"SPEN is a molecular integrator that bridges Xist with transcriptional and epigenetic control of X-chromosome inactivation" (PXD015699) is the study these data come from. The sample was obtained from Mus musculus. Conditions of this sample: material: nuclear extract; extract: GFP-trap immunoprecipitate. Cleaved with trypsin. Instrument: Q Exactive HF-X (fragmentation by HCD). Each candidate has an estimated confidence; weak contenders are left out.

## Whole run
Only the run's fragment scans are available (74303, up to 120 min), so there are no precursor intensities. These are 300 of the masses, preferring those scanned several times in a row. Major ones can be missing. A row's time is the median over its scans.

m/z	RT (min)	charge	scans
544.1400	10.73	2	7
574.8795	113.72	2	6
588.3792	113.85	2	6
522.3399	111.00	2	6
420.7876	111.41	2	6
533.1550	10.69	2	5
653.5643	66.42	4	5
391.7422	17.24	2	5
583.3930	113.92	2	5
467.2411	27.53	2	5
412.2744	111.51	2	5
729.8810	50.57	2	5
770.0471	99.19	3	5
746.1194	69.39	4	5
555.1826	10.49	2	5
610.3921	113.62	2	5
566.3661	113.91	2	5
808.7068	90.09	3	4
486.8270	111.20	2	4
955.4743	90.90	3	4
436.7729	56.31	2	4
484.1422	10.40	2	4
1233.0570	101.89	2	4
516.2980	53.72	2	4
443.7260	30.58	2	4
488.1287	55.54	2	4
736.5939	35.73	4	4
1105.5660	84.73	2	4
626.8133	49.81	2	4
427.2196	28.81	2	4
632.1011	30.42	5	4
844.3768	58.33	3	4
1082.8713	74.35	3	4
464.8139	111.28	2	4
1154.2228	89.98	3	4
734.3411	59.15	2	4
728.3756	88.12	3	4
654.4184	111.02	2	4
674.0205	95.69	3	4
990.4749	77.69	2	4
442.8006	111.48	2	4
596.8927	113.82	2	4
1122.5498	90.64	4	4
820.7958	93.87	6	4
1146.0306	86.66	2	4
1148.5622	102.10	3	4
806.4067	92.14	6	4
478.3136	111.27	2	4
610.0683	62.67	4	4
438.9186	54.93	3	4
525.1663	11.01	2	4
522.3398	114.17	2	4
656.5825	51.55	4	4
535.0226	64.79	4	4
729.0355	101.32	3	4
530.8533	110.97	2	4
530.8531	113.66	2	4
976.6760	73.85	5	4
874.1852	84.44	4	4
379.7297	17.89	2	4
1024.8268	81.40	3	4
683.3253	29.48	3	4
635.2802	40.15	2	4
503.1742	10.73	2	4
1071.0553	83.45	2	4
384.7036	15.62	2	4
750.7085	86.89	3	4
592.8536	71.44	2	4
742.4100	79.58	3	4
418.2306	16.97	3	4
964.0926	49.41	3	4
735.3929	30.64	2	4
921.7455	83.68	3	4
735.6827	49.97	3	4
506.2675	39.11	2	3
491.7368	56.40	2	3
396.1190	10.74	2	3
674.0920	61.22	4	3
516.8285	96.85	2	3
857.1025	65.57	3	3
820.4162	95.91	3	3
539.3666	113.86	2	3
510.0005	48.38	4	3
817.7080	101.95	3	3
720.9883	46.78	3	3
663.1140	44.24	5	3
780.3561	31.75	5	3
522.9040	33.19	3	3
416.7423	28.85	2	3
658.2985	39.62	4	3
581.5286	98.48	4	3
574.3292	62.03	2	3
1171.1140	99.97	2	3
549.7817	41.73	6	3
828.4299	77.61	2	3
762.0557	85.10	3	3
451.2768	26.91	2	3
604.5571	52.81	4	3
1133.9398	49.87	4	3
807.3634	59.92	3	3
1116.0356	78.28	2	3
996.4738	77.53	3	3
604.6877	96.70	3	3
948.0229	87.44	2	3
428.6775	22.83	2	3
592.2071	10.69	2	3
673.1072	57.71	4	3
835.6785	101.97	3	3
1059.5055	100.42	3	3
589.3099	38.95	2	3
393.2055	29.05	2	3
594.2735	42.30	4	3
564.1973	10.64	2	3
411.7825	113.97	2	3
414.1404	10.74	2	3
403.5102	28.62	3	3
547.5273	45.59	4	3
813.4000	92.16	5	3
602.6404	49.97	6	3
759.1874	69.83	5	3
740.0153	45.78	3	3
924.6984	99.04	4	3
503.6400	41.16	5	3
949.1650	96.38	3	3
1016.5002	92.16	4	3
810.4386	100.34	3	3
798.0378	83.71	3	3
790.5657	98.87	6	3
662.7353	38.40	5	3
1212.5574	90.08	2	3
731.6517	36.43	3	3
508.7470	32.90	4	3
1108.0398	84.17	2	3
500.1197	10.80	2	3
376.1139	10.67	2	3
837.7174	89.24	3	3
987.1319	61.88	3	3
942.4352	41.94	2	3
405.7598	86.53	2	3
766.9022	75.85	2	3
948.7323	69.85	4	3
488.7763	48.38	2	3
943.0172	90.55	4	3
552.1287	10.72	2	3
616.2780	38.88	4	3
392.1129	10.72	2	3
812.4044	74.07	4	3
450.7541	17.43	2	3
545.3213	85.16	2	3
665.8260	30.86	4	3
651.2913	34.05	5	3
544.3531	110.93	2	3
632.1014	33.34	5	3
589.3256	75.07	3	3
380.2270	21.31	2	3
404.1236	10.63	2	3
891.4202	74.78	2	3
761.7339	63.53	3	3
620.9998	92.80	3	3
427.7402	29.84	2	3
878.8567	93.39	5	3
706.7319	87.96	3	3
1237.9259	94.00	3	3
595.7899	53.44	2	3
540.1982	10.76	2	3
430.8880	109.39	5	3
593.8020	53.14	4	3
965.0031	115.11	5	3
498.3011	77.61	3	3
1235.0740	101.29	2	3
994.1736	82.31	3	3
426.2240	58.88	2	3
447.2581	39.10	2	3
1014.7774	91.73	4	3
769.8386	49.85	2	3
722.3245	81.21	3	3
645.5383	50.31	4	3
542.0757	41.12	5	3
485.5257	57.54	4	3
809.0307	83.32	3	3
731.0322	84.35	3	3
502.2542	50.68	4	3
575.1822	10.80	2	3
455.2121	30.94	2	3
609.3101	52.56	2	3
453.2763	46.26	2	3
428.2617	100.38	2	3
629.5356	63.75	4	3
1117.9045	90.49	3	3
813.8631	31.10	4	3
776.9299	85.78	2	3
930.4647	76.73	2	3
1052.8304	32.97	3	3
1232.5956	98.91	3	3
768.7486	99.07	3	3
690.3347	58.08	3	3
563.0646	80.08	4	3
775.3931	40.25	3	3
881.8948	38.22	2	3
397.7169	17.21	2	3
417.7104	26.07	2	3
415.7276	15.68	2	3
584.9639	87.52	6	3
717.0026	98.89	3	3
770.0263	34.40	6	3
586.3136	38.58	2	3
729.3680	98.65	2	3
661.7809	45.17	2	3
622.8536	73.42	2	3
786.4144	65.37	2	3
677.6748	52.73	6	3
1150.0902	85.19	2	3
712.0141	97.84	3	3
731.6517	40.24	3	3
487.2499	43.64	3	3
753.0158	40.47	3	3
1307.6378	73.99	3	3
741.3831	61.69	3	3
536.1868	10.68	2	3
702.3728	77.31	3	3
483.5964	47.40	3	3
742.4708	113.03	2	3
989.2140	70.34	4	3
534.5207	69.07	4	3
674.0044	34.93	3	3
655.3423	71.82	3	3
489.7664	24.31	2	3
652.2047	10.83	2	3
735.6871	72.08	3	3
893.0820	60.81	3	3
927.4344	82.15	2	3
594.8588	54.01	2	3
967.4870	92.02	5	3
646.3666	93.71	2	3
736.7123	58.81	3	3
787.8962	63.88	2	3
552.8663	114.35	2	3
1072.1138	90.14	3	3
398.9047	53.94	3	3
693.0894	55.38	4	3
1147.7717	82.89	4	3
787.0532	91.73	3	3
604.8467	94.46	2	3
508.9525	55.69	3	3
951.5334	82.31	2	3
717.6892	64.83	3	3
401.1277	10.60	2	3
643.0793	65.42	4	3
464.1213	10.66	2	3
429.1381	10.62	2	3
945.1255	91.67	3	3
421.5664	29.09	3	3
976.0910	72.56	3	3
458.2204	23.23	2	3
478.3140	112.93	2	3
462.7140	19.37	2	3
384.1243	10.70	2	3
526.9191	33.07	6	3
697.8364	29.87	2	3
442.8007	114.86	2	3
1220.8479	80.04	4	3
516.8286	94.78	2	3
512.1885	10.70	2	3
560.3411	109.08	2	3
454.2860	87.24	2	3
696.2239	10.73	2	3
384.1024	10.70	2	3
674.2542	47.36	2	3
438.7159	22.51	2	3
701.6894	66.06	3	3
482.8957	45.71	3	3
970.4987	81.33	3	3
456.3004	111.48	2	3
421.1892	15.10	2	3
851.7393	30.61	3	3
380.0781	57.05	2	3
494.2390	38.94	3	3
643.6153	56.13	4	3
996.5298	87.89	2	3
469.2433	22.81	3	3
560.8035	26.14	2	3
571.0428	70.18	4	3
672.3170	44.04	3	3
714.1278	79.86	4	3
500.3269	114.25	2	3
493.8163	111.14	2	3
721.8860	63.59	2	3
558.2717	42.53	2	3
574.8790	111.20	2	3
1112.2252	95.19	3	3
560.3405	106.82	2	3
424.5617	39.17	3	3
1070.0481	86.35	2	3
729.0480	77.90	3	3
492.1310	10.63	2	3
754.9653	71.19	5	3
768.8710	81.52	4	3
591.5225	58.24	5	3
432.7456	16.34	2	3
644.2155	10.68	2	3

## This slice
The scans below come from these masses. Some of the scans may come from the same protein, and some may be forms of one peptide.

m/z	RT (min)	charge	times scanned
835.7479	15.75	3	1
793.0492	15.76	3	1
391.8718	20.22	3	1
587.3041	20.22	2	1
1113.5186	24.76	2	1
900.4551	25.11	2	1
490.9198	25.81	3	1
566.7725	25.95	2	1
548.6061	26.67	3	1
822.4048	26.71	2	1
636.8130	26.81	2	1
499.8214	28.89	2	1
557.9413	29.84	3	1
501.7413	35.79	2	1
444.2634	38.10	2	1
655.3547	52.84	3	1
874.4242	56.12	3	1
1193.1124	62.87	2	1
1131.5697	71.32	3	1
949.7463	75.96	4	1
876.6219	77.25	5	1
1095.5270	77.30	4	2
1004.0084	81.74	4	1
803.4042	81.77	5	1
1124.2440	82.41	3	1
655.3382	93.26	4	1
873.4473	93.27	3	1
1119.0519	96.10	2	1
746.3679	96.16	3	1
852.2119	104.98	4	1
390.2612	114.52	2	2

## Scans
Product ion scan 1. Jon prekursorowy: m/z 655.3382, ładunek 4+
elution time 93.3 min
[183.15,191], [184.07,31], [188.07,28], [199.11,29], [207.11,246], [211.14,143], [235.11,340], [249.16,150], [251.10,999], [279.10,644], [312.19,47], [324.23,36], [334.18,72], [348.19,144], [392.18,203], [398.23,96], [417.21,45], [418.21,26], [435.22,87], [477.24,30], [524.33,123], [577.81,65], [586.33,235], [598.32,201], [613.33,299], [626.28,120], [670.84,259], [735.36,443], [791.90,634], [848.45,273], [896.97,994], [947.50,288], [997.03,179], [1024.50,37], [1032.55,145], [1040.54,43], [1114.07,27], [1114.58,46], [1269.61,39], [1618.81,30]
Interpreted peaks: 183.15 int(PL-CO); 199.11 int(TP); 207.11 int(YA-CO); 211.14 int(PL); 235.11 int(YA); 251.10 a2; 279.10 b2; 324.23 int(PLL); 334.18 int(YAV); 348.19 int(IYA); 392.18 b3; 398.23 y6 2+; 435.22 int(YAVT); 524.33 y4; 577.81 y9 2+; 598.32 y15 3+; 613.33 y10 2+; 626.28 b5; 670.84 y11 2+; 735.36 y12 2+; 791.90 y13 2+; 848.45 y14 2+; 896.97 y15 2+; 947.50 y16 2+; 997.03 y17 2+; 1024.50 y8-NH3; 1032.55 y18 2+; 1114.07 y19 2+; 1114.58 y19 2+ isotope
Plausible peptides: {"DYIYAVTPLLEDALMDRDLVHR": "99%"}

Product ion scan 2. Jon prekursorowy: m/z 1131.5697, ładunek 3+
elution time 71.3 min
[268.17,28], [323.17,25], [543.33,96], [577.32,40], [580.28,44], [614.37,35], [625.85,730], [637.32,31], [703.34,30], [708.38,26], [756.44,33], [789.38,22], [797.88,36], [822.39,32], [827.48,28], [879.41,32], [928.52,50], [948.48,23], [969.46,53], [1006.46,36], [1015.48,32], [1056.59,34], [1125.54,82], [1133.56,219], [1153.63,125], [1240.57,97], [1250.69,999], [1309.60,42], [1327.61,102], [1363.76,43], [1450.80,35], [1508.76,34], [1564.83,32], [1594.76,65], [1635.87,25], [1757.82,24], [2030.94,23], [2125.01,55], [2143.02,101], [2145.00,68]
Interpreted peaks: 268.17 int(PGL); 323.17 int(PPGA); 543.33 y5; 577.32 y13 2+; 580.28 b5; 614.37 y6; 625.85 y14 2+; 756.44 y8; 789.38 b17-NH3 2+; 797.88 b17 2+; 822.39 b9; 827.48 y9; 879.41 b18 2+; 928.52 y10; 969.46 b10; 1006.46 b21-H2O 2+; 1015.48 b21 2+; 1056.59 y12; 1125.54 b12; 1153.63 y13; 1240.57 b13; 1250.69 y14; 1309.60 b14-H2O; 1327.61 b14; 1363.76 y15; 1450.80 y16; 1564.83 y17; 1594.76 b17; 1635.87 y18; 1757.82 b18; 2125.01 b22-H2O; 2143.02 b22
Plausible peptides: {"TNNHIGGGAFGVDSPGLYANSLPPGATAAAAPGTLR": "99%"}

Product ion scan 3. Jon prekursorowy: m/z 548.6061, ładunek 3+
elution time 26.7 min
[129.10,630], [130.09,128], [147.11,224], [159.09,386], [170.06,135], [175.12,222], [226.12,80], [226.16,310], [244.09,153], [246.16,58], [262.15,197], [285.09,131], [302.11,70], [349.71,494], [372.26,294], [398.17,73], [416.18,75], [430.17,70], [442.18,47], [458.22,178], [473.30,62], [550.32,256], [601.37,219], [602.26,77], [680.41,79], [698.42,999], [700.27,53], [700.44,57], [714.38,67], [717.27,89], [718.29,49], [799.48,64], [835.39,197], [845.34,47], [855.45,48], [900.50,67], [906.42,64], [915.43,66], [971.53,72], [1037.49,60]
Interpreted peaks: 129.10 y1-H2O; 130.09 y1-NH3; 147.11 y1; 159.09 immonium W; 226.12 int(PGA); 226.16 int(PK); 244.09 int(DQ); 302.11 b2; 349.71 y7 2+; 372.26 y3; 416.18 int(DQTA); 430.17 b3; 473.30 y4; 601.37 y6; 602.26 b5; 680.41 y7-H2O; 698.42 y7; 845.34 b7
Plausible peptides: {"WDQTADQTPGATPKK": "99%"}

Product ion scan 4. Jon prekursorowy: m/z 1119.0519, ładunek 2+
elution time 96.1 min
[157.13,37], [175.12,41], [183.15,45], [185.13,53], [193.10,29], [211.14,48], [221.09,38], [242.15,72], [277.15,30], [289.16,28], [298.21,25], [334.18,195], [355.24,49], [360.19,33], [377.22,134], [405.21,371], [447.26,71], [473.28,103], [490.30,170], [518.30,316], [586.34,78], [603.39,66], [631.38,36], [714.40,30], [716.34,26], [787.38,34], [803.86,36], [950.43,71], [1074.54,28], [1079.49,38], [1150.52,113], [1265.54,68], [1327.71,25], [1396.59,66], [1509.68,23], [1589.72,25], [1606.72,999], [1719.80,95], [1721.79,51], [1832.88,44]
Interpreted peaks: 157.13 a2; 175.12 y1; 183.15 int(IP-CO); 185.13 b2; 193.10 int(GY-CO); 211.14 int(IP); 221.09 int(GY); 242.15 b3; 277.15 int(YL); 334.18 int(IGY); 377.22 a4; 405.21 b4; 447.26 int(IGYL); 490.30 a5; 518.30 b5; 603.39 a6; 631.38 b6; 716.34 y5; 787.38 y6; 803.86 y13 2+; 950.43 y7; 1079.49 y8; 1150.52 y9; 1265.54 y10; 1396.59 y11; 1509.68 y12; 1606.72 y13; 1719.80 y14; 1832.88 y15
Plausible peptides: {"AIGYLIPLMDAEYANYYTR": "99%"}

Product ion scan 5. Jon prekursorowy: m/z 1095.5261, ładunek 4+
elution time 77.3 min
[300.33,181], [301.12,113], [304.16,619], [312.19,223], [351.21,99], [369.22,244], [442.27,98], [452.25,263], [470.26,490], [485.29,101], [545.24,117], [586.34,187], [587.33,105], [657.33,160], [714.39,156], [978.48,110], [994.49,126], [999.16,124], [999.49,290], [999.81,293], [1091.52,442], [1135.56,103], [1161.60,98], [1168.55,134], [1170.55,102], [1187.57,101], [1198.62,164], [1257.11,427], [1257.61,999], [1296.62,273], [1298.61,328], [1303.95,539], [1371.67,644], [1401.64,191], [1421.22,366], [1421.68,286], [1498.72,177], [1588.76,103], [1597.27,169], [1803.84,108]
Interpreted peaks: 304.16 y2; 312.19 b3; 351.21 b4-H2O; 369.22 b4; 442.27 a5; 452.25 b5-H2O; 470.26 b5; 1168.55 b23 2+; 1303.95 y33 3+; 1588.76 y26-NH3 2+; 1597.27 y26 2+
Plausible peptides: {"TPIGTPAMNMATPTPGHIMSMTPEQLQAWRWEREIDER": "60%", "other": "40%"}

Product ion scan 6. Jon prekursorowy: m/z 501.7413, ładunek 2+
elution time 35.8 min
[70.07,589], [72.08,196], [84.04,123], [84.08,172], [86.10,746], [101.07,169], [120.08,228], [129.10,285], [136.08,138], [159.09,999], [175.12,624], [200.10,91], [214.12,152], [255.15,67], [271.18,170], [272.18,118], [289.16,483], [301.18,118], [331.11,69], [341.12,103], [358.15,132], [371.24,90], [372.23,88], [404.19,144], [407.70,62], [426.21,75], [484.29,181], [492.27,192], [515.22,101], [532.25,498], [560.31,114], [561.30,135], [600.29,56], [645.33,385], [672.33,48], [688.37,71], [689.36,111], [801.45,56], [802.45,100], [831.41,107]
Interpreted peaks: 84.04 immonium Q-NH3; 86.10 immonium L/I; 101.07 immonium Q; 159.09 immonium W; 175.12 y1; 289.16 y2; 341.12 b3-NH3; 358.15 b3; 404.19 y3; 407.70 y6-NH3 2+; 515.22 y4-NH3; 532.25 y4; 645.33 y5; 831.41 y6
Plausible peptides: {"GNWLQDNR": "99%"}

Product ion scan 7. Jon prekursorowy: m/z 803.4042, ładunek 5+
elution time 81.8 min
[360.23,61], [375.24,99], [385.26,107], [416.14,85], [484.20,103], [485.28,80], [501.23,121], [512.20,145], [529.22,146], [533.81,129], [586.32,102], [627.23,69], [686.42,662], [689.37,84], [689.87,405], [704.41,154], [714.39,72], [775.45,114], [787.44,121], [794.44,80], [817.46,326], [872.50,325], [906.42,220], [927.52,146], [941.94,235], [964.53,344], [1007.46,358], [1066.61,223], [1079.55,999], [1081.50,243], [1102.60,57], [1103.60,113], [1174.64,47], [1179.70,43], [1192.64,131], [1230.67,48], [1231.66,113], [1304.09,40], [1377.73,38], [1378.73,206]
Interpreted peaks: 385.26 y3; 485.28 y9 2+; 533.81 y10 2+; 704.41 y6; 775.45 y7; 872.50 y8; 906.42 b15 2+; 941.94 b16 2+; 1007.46 b17 2+; 1066.61 y10; 1179.70 y11; 1304.09 b22 2+
Plausible peptides: {"EIDERNRPLSDEELDAMFPEGYKVLPPPAGYVPIR": "90%"}

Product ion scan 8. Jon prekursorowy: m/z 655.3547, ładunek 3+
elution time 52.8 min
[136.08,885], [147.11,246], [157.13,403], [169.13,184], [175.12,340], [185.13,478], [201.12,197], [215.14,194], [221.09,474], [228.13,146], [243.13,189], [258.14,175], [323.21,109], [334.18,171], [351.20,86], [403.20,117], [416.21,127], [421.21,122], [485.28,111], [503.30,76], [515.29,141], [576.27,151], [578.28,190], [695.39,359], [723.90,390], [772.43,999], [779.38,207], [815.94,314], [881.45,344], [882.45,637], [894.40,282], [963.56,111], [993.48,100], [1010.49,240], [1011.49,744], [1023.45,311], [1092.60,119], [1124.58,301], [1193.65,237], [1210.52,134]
Interpreted peaks: 136.08 immonium Y; 147.11 y1; 201.12 int(LS); 221.09 b2; 258.14 int(GLS); 334.18 b3; 351.20 int(PGPV); 403.20 b4-H2O; 421.21 b4; 695.39 y12 2+; 723.90 y13 2+; 772.43 y14 2+; 815.94 y15 2+; 963.56 y8; 1092.60 y9; 1193.65 y10
Plausible peptides: {"YGLSPGPVTESTRPVYLK": "99%"}

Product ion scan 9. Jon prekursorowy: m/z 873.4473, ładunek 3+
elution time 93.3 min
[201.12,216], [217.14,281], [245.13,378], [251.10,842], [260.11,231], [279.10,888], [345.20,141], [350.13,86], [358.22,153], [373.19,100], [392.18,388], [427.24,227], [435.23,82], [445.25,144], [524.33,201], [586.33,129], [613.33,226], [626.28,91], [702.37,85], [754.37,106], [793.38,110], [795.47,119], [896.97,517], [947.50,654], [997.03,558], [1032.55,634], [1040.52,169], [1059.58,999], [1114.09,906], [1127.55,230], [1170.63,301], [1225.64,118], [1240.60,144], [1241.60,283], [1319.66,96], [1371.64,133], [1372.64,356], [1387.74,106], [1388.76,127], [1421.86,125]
The same neutral mass as scan 1, at another charge and at about the same time. The peaks in common include that scan's b5, y4, y10 2+, y15 2+, y16 2+, y17 2+, y18 2+ and y19 2+.
Interpreted peaks: 201.12 int(VT); 217.14 int(LM-CO); 245.13 int(LM); 251.10 a2; 279.10 b2; 392.18 b3; 524.33 y4; 613.33 y10 2+; 626.28 b5; 795.47 y6; 896.97 y15 2+; 947.50 y16 2+; 997.03 y17 2+; 1032.55 y18 2+; 1114.09 y19 2+; 1170.63 y20 2+; 1225.64 y10
Plausible peptides: {"DYIYAVTPLLEDALMDRDLVHR": "90%"}

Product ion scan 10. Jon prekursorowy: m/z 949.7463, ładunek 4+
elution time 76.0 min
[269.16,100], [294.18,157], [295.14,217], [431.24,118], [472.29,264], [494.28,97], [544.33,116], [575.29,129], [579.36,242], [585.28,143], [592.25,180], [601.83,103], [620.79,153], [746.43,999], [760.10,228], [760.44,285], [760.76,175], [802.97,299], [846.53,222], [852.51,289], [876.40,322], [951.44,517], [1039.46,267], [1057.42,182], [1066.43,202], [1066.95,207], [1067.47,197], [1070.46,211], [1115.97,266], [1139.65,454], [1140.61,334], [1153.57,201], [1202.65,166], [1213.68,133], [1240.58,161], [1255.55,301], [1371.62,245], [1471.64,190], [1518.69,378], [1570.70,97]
Interpreted peaks: 585.28 b10 2+; 620.79 b11 2+; 746.43 y14 2+; 760.10 y21 3+; 802.97 y15 2+; 852.51 y16 2+; 1139.65 y21 2+; 1240.58 b11; 1371.62 b12; 1518.69 b13
Plausible peptides: {"NRPLSDEELDAMFPEGYKVLPPPAGYVPIRTPAR": "60%", "other": "40%"}

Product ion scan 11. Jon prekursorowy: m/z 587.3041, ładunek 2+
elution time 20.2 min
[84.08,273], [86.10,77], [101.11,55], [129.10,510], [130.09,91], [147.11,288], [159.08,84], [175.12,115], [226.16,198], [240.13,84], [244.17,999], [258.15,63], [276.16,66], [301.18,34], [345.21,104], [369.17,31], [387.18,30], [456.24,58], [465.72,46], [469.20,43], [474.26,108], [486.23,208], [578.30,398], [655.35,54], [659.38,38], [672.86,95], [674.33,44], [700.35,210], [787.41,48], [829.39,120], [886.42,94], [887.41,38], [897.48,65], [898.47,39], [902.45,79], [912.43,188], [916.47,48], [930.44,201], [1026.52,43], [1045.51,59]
Interpreted peaks: 84.08 immonium K-NH3; 101.11 a1; 129.10 y1-H2O; 130.09 y1-NH3; 147.11 y1; 226.16 y2-H2O; 244.17 y2; 345.21 y3; 456.24 y4-H2O; 465.72 b7 2+; 474.26 y4; 578.30 prec-H2O 2+; 700.35 b5; 829.39 b6; 902.45 a7; 912.43 b7-H2O; 930.44 b7; 1045.51 y8
Plausible peptides: {"KNRWDETPK": "99%"}

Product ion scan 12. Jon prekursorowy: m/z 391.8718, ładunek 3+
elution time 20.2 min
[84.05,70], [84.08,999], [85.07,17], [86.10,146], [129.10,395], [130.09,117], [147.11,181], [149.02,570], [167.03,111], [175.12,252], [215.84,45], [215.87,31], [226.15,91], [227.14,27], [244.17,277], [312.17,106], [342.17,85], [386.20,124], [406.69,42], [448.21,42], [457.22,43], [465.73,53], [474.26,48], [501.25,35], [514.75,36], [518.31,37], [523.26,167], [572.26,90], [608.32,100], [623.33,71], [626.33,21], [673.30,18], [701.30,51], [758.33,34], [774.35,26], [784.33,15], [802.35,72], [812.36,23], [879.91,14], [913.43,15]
Same neutral mass as scan 11, in a different charge state and at about the same time. Shared peaks include scan 11's b7 2+, y1, y2 and y4.
Interpreted peaks: 84.05 immonium E-H2O; 84.08 immonium K-NH3; 129.10 y1-H2O; 130.09 y1-NH3; 147.11 y1; 226.15 y2-H2O; 227.14 y2-NH3; 244.17 y2; 342.17 b5-NH3 2+; 386.20 prec-NH3 3+; 406.69 b6-NH3 2+; 457.22 b7-NH3 2+; 465.73 b7 2+; 474.26 y4; 514.75 y8-NH3 2+; 523.26 y8 2+; 572.26 y5-NH3; 758.33 y6-NH3; 812.36 b6-NH3
Plausible peptides: {"KNRWDETPK": "99%"}

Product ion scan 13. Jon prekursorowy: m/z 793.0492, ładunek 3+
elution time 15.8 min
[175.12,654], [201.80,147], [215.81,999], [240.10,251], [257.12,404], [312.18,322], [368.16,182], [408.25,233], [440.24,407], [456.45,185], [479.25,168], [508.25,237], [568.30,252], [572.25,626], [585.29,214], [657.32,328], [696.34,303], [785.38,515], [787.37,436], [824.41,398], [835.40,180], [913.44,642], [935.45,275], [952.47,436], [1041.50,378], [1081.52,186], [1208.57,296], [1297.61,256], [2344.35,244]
Interpreted peaks: 175.12 y1; 257.12 int(QQ); 312.18 y2; 440.24 y3; 568.30 y4; 585.29 b9 2+; 657.32 b5; 696.34 y5; 785.38 b6; 787.37 prec-NH3 3+; 824.41 y6; 913.44 b7; 935.45 y7-NH3; 952.47 y7; 1041.50 b8; 1208.57 y9; 1297.61 b10
Plausible peptides: {"LREEEQQQQQQQQQQQHR": "99%"}

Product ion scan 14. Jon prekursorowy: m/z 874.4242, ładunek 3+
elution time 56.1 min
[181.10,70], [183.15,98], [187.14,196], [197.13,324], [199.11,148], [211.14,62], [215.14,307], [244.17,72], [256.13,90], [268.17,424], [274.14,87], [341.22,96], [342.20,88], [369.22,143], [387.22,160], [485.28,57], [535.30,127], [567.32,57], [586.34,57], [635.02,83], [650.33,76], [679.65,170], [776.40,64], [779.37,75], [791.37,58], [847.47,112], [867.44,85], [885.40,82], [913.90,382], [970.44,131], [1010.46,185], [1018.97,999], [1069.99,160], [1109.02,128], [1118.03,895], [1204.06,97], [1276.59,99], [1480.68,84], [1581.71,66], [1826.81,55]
Interpreted peaks: 181.10 y3-H2O 2+; 183.15 int(PL-CO); 187.14 a2; 197.13 b2-H2O; 199.11 int(TP); 211.14 int(PL); 215.14 b2; 256.13 int(TAT-H2O); 268.17 b3-H2O; 274.14 int(TAT); 369.22 b4-H2O; 387.22 b4; 535.30 y4; 567.32 b6-H2O; 650.33 y5; 779.37 y6; 791.37 y13 2+; 885.40 y15 2+; 913.90 y16 2+; 970.44 y17 2+; 1010.46 y18-NH3 2+; 1018.97 y18 2+; 1109.02 y20-H2O 2+; 1118.03 y20 2+; 1204.06 y22 2+; 1276.59 y10; 1480.68 y12; 1581.71 y13; 1826.81 y16
Plausible peptides: {"LTATPTPLGGMTGFHMQTEDRTMK": "99%"}

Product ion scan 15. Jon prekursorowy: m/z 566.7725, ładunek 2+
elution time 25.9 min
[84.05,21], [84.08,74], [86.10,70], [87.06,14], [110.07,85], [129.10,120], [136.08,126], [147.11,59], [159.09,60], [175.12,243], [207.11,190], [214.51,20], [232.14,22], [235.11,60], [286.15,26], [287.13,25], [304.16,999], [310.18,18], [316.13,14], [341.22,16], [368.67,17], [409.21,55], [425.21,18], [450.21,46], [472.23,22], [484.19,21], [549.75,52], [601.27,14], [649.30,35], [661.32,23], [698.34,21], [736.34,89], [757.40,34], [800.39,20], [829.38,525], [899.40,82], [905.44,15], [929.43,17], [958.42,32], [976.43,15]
Interpreted peaks: 84.05 immonium E-H2O; 86.10 immonium L/I; 159.09 immonium W; 175.12 y1; 286.15 y2-H2O; 287.13 y2-NH3; 304.16 y2; 316.13 b2; 409.21 y6 2+; 472.23 b3; 601.27 b4; 661.32 y5; 800.39 y6-NH3; 829.38 b6; 929.43 y7-NH3; 958.42 b7
Plausible peptides: {"WEREIDER": "95%"}

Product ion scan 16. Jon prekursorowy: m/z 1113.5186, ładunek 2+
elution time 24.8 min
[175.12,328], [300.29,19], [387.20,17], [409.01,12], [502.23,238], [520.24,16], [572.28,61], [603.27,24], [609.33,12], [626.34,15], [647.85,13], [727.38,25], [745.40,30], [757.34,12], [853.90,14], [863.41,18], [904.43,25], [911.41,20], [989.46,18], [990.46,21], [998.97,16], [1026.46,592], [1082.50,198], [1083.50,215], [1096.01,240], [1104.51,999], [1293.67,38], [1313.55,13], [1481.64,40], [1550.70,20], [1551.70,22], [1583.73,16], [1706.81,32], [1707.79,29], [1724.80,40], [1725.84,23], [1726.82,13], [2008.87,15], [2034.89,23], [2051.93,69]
Interpreted peaks: 175.12 y1; 387.20 b3; 502.23 b4; 603.27 b5; 626.34 y5-H2O; 727.38 y6-H2O; 745.40 y6; 757.34 b7; 853.90 y16-H2O 2+; 911.41 y17-H2O 2+; 989.46 y18-H2O 2+; 1026.46 b19 2+; 1104.51 prec-H2O 2+; 1481.64 b14; 1706.81 y16-H2O; 1707.79 y16-NH3; 1724.80 y16; 2034.89 b19-NH3; 2051.93 b19
Plausible peptides: {"TERDTPGHGSGWAETPRTDR": "90%"}

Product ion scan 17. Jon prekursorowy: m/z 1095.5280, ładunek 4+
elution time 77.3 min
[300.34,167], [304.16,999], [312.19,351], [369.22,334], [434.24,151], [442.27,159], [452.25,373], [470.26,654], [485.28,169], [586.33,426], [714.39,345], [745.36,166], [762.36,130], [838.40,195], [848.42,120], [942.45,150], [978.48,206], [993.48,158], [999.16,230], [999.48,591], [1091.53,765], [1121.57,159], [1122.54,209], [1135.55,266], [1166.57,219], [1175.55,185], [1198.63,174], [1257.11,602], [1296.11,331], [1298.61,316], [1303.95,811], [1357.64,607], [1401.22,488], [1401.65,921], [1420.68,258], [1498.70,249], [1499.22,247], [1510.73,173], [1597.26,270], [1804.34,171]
Interpreted peaks: 304.16 y2; 312.19 b3; 369.22 b4; 442.27 a5; 452.25 b5-H2O; 470.26 b5; 838.40 b17 2+; 999.16 y24 3+; 1122.54 y28 3+; 1296.11 y20 2+; 1303.95 y33 3+; 1597.26 y26 2+
Plausible peptides: {"TPIGTPAMNMATPTPGHIMSMTPEQLQAWRWEREIDER": "90%"}

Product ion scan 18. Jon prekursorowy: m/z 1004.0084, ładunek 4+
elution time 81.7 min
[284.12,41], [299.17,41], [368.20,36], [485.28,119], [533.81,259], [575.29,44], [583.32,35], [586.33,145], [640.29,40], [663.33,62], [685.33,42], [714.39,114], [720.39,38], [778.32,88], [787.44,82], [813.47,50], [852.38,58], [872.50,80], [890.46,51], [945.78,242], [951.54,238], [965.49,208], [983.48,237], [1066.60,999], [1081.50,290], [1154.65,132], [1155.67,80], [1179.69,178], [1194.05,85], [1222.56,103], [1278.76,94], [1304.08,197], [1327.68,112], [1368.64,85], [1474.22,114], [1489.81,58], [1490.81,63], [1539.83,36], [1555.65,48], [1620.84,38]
Same neutral mass as scan 7, at another charge and at about the same time. Recurring here: scan 7's b22 2+, y8, y9 2+, y10, y10 2+ and y11.
Interpreted peaks: 284.12 int(PEG); 485.28 y9 2+; 533.81 y10 2+; 575.29 int(PEGYK); 663.33 b11 2+; 872.50 y8; 1066.60 y10; 1179.69 y11; 1194.05 b20 2+; 1222.56 b21 2+; 1278.76 y12; 1304.08 b22 2+; 1474.22 b25 2+
Plausible peptides: {"EIDERNRPLSDEELDAMFPEGYKVLPPPAGYVPIR": "90%"}

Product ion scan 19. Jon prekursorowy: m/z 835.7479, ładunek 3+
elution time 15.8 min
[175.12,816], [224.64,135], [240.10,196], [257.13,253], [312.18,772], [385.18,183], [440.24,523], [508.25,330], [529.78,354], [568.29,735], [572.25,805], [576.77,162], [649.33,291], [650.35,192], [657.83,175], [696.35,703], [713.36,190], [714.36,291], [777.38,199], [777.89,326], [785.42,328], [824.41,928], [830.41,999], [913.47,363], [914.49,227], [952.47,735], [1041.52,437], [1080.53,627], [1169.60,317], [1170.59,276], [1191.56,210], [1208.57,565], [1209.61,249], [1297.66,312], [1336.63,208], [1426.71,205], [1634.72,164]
Compared with scan 13, this peptide measures about 128.10 Da heavier. The peaks in common include scan 13's y1, y2, y3, y4, y5, y6, y7 and y9. Moved by the same mass, divided by the ion's charge: that scan's b5 to 785.42 (b6 here), b6 to 913.47 (b7 here), b7 to 1041.52 (b8 here), b8 to 1169.60 (b9 here), b9 2+ to 649.33 (b10 2+ here).
Interpreted peaks: 175.12 y1; 257.13 int(QQ); 312.18 y2; 385.18 int(QQQ); 440.24 y3; 568.29 y4; 649.33 b10 2+; 696.35 y5; 713.36 b11 2+; 777.38 b12 2+; 777.89 b12 2+ isotope; 785.42 b6; 824.41 y6; 913.47 b7; 952.47 y7; 1041.52 b8; 1080.53 y8; 1169.60 b9; 1191.56 y9-NH3; 1208.57 y9; 1297.66 b10; 1336.63 y10
Plausible peptides: {"KLREEEQQQQQQQQQQQHR": "99%"}

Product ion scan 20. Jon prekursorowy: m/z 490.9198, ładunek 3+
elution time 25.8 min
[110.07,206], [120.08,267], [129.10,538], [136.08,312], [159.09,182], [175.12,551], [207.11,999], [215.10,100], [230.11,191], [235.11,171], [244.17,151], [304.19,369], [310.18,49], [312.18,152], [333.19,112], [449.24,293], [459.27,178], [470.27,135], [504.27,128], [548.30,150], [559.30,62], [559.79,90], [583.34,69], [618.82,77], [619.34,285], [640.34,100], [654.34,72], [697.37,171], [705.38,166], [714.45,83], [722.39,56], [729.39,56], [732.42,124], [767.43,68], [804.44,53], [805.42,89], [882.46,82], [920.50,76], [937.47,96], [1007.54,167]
Interpreted peaks: 110.07 immonium H; 120.08 immonium F; 175.12 y1; 207.11 a2; 230.11 int(TQ); 235.11 b2; 310.18 y5 2+; 312.18 y2; 449.24 y3; 504.27 y9 2+; 548.30 y4; 559.30 y10-H2O 2+; 559.79 y10-NH3 2+; 618.82 y11 2+; 619.34 y5; 732.42 y6; 920.50 y8; 1007.54 y9
Plausible peptides: {"SFTQSSTLAVHHR": "99%"}

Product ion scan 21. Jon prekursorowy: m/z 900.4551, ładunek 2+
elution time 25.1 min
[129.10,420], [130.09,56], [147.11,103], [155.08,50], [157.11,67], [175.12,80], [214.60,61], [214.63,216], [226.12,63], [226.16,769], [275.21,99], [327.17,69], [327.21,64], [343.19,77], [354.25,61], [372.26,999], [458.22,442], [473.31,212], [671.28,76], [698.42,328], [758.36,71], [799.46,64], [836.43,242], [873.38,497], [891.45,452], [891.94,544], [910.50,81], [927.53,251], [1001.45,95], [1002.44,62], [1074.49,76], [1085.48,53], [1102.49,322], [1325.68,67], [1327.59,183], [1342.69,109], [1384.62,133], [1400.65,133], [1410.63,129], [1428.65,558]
Relative to scan 3, this peptide measures about 156.10 Da heavier. Recurring here: scan 3's y1, y3, y4 and y7. Moved by the same mass: that scan's b2 to 458.22 (b3 here), b5 to 758.36 (b6 here), b7 to 1001.45 (b8 here).
Interpreted peaks: 129.10 y1-H2O; 130.09 y1-NH3; 147.11 y1; 155.08 int(PG); 226.12 int(PGA); 226.16 int(PK); 275.21 y2; 327.17 int(QTP); 327.21 int(TPK); 343.19 b2; 354.25 y3-H2O; 372.26 y3; 458.22 b3; 473.31 y4; 698.42 y7; 758.36 b6; 799.46 y8; 873.38 b7; 891.45 prec-H2O 2+; 891.94 prec-NH3 2+; 910.50 y9-NH3; 927.53 y9; 1001.45 b8; 1074.49 a9; 1085.48 b9-NH3; 1102.49 b9; 1325.68 y13-NH3; 1327.59 b12; 1342.69 y13; 1400.65 a13; 1410.63 b13-H2O; 1428.65 b13
Plausible peptides: {"RWDQTADQTPGATPKK": "99%"}

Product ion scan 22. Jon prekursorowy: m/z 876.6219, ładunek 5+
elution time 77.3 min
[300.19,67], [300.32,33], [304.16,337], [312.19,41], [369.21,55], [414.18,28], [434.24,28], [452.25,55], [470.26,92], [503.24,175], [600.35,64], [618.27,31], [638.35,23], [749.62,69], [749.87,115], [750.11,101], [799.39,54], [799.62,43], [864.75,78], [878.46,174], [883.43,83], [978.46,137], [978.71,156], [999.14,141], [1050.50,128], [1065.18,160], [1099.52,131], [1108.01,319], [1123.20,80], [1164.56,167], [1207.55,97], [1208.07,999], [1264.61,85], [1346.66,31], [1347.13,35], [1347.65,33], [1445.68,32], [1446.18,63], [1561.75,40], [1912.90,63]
The same neutral mass as scan 17, in a different charge state and at about the same time. The peaks in common include that scan's b3, b4, b5, y2 and y24 3+.
Interpreted peaks: 304.16 y2; 312.19 b3; 369.21 b4; 414.18 int(PAMN); 452.25 b5-H2O; 470.26 b5; 638.35 b7; 883.43 b9; 999.14 y24 3+; 1065.18 y26 3+
Plausible peptides: {"TPIGTPAMNMATPTPGHIMSMTPEQLQAWRWEREIDER": "60%", "other": "40%"}

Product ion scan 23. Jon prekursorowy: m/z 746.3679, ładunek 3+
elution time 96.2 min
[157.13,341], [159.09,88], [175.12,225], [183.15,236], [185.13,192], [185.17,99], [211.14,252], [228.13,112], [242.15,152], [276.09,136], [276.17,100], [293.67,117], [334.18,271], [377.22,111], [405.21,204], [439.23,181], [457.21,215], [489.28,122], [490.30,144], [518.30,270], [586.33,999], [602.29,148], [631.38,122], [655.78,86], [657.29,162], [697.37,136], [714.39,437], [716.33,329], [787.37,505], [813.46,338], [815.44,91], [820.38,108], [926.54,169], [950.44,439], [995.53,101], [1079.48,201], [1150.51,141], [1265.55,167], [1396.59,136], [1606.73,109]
The same neutral mass as scan 4, in a different charge state and at about the same time. Recurring here: that scan's y5, y6, y7, y8, y9, y10, y11 and y13.
Interpreted peaks: 157.13 a2; 175.12 y1; 183.15 int(IP-CO); 185.13 b2; 211.14 int(IP); 242.15 b3; 276.17 y2; 334.18 int(IGY); 377.22 a4; 405.21 b4; 439.23 y3; 457.21 int(PLMD); 490.30 a5; 518.30 b5; 602.29 y4; 631.38 b6; 657.29 int(PLMDAE); 716.33 y5; 787.37 y6; 950.44 y7; 1079.48 y8; 1150.51 y9; 1265.55 y10; 1396.59 y11; 1606.73 y13
Plausible peptides: {"AIGYLIPLMDAEYANYYTR": "99%"}

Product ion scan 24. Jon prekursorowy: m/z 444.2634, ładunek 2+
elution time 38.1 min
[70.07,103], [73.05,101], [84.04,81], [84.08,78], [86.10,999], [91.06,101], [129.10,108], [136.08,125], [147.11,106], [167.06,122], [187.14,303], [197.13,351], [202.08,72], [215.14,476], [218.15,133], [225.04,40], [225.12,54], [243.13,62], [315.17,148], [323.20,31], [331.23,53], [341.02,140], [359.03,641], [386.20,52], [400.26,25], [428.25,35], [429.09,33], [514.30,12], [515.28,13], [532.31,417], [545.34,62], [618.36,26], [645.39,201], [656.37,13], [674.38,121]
Interpreted peaks: 84.04 immonium E-H2O; 84.08 immonium K-NH3; 86.10 immonium L/I; 129.10 y1-H2O; 147.11 y1; 202.08 int(SN); 215.14 a2; 218.15 y2; 225.12 b2-H2O; 243.13 b2; 315.17 int(ISN); 323.20 y6 2+; 331.23 y3; 386.20 int(SNLA); 428.25 y4-NH3; 514.30 y5-H2O; 515.28 y5-NH3; 532.31 y5; 645.39 y6
Plausible peptides: {"EIISNLAK": "99%"}

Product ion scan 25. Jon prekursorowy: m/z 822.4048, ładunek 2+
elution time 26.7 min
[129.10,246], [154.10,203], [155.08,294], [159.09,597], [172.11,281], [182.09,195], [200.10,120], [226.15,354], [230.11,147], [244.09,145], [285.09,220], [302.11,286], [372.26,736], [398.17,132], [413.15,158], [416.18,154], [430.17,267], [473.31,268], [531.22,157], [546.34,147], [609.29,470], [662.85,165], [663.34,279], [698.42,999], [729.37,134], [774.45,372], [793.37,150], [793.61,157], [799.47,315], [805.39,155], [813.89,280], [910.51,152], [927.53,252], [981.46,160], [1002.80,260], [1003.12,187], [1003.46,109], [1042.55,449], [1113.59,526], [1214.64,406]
Same neutral mass as scan 3, in a different charge state and at about the same time. The peaks in common include scan 3's b2, b3, y3, y4 and y7.
Interpreted peaks: 129.10 y1-H2O; 155.08 int(PG); 159.09 immonium W; 226.15 int(PK); 230.11 int(QT); 244.09 int(DQ); 302.11 b2; 372.26 y3; 413.15 b3-NH3; 416.18 int(DQTA); 430.17 b3; 473.31 y4; 531.22 b4; 662.85 y13-H2O 2+; 663.34 y13-NH3 2+; 698.42 y7; 729.37 y14 2+; 799.47 y8; 813.89 prec-NH3 2+; 927.53 y9; 1042.55 y10; 1113.59 y11; 1214.64 y12
Plausible peptides: {"WDQTADQTPGATPKK": "99%"}

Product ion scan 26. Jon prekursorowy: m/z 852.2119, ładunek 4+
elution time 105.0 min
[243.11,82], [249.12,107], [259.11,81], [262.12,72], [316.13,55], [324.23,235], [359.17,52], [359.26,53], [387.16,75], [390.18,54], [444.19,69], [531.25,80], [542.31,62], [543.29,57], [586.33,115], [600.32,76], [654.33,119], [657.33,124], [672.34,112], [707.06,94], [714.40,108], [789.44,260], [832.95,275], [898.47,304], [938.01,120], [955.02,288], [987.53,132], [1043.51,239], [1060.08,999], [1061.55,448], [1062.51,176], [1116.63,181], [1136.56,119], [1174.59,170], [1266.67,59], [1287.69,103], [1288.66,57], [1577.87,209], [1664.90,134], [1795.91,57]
Interpreted peaks: 243.11 int(NQ); 249.12 a2; 259.11 b2-H2O; 262.12 int(FN); 316.13 b3-H2O; 324.23 int(ILP); 359.26 y3; 387.16 b4-H2O; 390.18 int(FNQ); 444.19 b5-H2O; 600.32 int(PLFNQ); 654.33 b7-H2O; 672.34 b7; 707.06 y18 3+; 789.44 y13 2+; 832.95 y14 2+; 898.47 y15 2+; 955.02 y16 2+; 1043.51 b10-H2O; 1060.08 y18 2+; 1116.63 y19 2+; 1174.59 b11; 1266.67 y10; 1287.69 b12; 1577.87 y13; 1664.90 y14; 1795.91 y15
Plausible peptides: {"EFGAGPLFNQILPLLMSPTLEDQERHLLVK": "90%"}

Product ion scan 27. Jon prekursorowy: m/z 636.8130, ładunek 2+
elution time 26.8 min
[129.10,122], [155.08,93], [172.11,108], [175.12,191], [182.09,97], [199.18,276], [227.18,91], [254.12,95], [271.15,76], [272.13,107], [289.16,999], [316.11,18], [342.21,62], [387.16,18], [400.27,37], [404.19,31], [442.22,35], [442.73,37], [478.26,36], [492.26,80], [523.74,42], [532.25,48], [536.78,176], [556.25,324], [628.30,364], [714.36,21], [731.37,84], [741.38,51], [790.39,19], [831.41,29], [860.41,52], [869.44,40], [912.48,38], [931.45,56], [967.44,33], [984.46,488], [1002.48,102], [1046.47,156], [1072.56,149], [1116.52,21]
Relative to scan 6, this peptide measures about 270.14 Da heavier. Recurring here: that scan's y1, y2, y3, y4 and y6. Moved by the same mass: that scan's b3 to 628.30 (b5 here).
Interpreted peaks: 175.12 y1; 254.12 b2-NH3; 271.15 b2; 272.13 y2-NH3; 289.16 y2; 387.16 y3-NH3; 404.19 y3; 532.25 y4; 628.30 b5; 741.38 b6; 831.41 y6; 869.44 b7; 967.44 b8-NH3; 984.46 b8; 1002.48 y8
Plausible peptides: {"NRGNWLQDNR": "99%"}

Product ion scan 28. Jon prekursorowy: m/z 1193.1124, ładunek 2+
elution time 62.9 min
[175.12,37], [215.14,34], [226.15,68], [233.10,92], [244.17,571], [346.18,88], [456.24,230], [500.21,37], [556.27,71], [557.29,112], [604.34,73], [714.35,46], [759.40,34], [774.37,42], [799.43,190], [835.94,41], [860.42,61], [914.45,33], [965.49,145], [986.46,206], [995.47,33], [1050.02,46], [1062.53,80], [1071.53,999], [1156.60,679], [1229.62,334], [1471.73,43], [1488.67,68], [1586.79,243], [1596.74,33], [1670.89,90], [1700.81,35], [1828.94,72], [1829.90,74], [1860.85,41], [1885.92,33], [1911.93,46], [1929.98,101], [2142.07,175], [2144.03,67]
Interpreted peaks: 226.15 y2-H2O; 233.10 b2; 244.17 y2; 346.18 b3; 456.24 y4; 557.29 y5; 799.43 y8; 914.45 y9; 965.49 b18 2+; 1062.53 b20-H2O 2+; 1071.53 b20 2+; 1156.60 b10; 1229.62 y12; 1586.79 b14; 1828.94 b17; 1929.98 b18; 2142.07 b20
Plausible peptides: {"TMIISPERLDPFADGGKTPDPK": "90%"}

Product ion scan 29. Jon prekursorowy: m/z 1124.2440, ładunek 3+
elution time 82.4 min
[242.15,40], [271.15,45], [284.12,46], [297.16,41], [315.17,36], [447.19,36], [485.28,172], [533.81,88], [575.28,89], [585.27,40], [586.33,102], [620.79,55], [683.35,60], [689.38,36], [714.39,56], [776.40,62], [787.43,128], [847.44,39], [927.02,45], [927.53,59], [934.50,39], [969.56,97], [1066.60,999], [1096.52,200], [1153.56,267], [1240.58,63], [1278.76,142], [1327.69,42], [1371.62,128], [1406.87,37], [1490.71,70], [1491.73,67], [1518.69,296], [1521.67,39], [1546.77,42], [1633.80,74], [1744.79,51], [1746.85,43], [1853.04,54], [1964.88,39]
Against scan 7, this peptide measures about 642.27 Da lighter. Shared peaks include scan 7's y9 2+, y10 and y10 2+. Moved by the same mass, divided by the ion's charge: scan 7's b15 2+ to 585.27 (b10 2+ here), b16 2+ to 620.79 (b11 2+ here).
Interpreted peaks: 271.15 b2; 284.12 int(PEG); 447.19 int(PEGY); 485.28 y9 2+; 533.81 y10 2+; 575.28 int(PEGYK); 585.27 b10 2+; 620.79 b11 2+; 683.35 b6; 927.02 y17 2+; 927.53 y17 2+ isotope; 969.56 y9; 1066.60 y10; 1096.52 b19 2+; 1240.58 b11; 1278.76 y12; 1371.62 b12; 1406.87 y13; 1518.69 b13; 1744.79 b15; 1853.04 y17; 1964.88 b17
Plausible peptides: {"NRPLSDEELDAMFPEGYKVLPPPAGYVPIR": "90%"}

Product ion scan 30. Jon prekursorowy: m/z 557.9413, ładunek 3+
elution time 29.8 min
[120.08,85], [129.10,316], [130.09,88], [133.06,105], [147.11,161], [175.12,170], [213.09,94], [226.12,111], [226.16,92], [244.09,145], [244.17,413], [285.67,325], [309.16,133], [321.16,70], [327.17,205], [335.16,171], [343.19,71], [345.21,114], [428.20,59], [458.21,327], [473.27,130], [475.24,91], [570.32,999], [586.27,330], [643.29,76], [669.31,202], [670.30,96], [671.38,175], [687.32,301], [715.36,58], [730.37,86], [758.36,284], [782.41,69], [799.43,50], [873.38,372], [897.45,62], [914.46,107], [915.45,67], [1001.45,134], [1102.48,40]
Against scan 21, this peptide measures about 128.09 Da lighter. Recurring here: scan 21's b2, b3, b6, b7, b8, b9 and y1. Moved by the same mass: that scan's y3 to 244.17 (y2 here), y4 to 345.21 (y3 here), y7 to 570.32 (y6 here), y8 to 671.38 (y7 here), y9 to 799.43 (y8 here).
Interpreted peaks: 129.10 y1-H2O; 130.09 y1-NH3; 147.11 y1; 226.12 int(PGA); 226.16 y2-H2O; 244.09 int(DQ); 244.17 y2; 285.67 y6 2+; 309.16 int(QTP-H2O); 327.17 int(QTP); 335.16 b5-H2O 2+; 343.19 b2; 345.21 y3; 428.20 b7-H2O 2+; 458.21 b3; 473.27 y5; 570.32 y6; 586.27 b4; 669.31 b5-H2O; 671.38 y7; 687.32 b5; 730.37 a6; 758.36 b6; 782.41 y8-NH3; 799.43 y8; 873.38 b7; 914.46 y9; 1001.45 b8; 1102.48 b9
Plausible peptides: {"RWDQTADQTPGATPK": "99%"}

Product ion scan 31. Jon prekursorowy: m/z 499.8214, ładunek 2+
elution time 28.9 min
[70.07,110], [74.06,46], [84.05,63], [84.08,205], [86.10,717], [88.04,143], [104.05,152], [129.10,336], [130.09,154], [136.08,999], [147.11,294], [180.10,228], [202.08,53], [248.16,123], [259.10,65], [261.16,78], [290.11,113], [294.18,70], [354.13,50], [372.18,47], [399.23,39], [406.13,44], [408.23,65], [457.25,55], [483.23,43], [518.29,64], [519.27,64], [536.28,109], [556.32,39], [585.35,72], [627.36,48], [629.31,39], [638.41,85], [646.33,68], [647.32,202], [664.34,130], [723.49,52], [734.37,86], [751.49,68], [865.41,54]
Interpreted peaks: 70.07 immonium P; 74.06 immonium T; 84.05 immonium Q-NH3; 84.08 immonium K-NH3; 86.10 immonium L/I; 129.10 y1-H2O; 130.09 y1-NH3; 147.11 y1; 248.16 y2; 723.49 a7; 751.49 b7
Plausible peptides: {"KGPLVKQTK": "55%", "GAKKPGLVTK": "5%", "other": "40%"}

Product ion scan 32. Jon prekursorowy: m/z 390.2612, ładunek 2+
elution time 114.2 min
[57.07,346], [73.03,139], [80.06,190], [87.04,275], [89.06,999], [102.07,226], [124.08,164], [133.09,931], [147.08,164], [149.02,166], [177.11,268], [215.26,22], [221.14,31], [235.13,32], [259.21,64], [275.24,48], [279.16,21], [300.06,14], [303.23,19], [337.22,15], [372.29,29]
Interpreted peaks: none made
Plausible peptides: none found

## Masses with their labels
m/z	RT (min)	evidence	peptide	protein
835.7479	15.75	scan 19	KLREEEQQQQQQQQQQQHR	Lemd3
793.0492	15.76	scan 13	LREEEQQQQQQQQQQQHR	Lemd3
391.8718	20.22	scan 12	KNRWDETPK	Sf3b1
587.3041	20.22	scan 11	KNRWDETPK	Sf3b1
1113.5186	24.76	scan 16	TERDTPGHGSGWAETPRTDR	Sf3b1
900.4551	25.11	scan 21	RWDQTADQTPGATPKK	Sf3b1
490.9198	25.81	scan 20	SFTQSSTLAVHHR	Znf691
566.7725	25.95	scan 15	WEREIDER	Sf3b1
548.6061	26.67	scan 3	WDQTADQTPGATPKK	Sf3b1
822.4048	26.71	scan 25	WDQTADQTPGATPKK	Sf3b1
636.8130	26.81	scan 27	NRGNWLQDNR	Ramac
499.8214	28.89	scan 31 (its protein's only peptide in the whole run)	KGPLVKQTK (uncertain)	Shank1, if the peptide is right (rests on one peptide)
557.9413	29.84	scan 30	RWDQTADQTPGATPK	Sf3b1
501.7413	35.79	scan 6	GNWLQDNR	Ramac
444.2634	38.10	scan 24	EIISNLAK	Sf3b1
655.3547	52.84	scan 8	YGLSPGPVTESTRPVYLK	Lemd3
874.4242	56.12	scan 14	LTATPTPLGGMTGFHMQTEDRTMK	Sf3b1
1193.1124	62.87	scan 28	TMIISPERLDPFADGGKTPDPK	Sf3b1
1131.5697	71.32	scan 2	TNNHIGGGAFGVDSPGLYANSLPPGATAAAAPGTLR	Lemd3
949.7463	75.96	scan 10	NRPLSDEELDAMFPEGYKVLPPPAGYVPIRTPAR (uncertain)	Sf3b1, if the peptide is right
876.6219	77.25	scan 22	TPIGTPAMNMATPTPGHIMSMTPEQLQAWRWEREIDER (uncertain)	Sf3b1, if the peptide is right
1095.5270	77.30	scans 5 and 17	TPIGTPAMNMATPTPGHIMSMTPEQLQAWRWEREIDER	Sf3b1
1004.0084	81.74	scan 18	EIDERNRPLSDEELDAMFPEGYKVLPPPAGYVPIR	Sf3b1
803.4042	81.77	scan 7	EIDERNRPLSDEELDAMFPEGYKVLPPPAGYVPIR	Sf3b1
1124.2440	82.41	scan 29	NRPLSDEELDAMFPEGYKVLPPPAGYVPIR	Sf3b1
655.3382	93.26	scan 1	DYIYAVTPLLEDALMDRDLVHR	Sf3b1
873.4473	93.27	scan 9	DYIYAVTPLLEDALMDRDLVHR	Sf3b1
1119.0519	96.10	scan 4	AIGYLIPLMDAEYANYYTR	Sf3b1
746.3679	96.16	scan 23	AIGYLIPLMDAEYANYYTR	Sf3b1
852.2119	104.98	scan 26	EFGAGPLFNQILPLLMSPTLEDQERHLLVK	Sf3b1
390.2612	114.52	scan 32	likely an ethoxylated polymer, one of a series with steps of C2H4O	-

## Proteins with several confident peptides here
- Scans 1, 3, 4, 7, 9, 11, 12, 14, 15, 16, 17, 18, 21, 23, 24, 25, 26, 28, 29 and 30: 15 peptides of Splicing factor 3B subunit 1 (Sf3b1, Q99NB9). These scans cover residues 125-146, 199-214, 290-318, 358-425, 431-454, 525-554, 595-602, 749-767 and 1164-1185 of its 1304 residues. Scans 5, 10 and 22 may belong here too.
- Scans 2, 8, 13 and 19: 4 peptides of Inner nuclear membrane protein Man1 (Lemd3, Q9WU40). These scans cover residues 25-42, 46-64 and 399-434 of its 921 residues.
- Scans 6 and 27: 2 peptides of RNA guanine-N7 methyltransferase activating subunit (Ramac, Q9CQY2). These scans cover residues 53-62 of its 119 residues.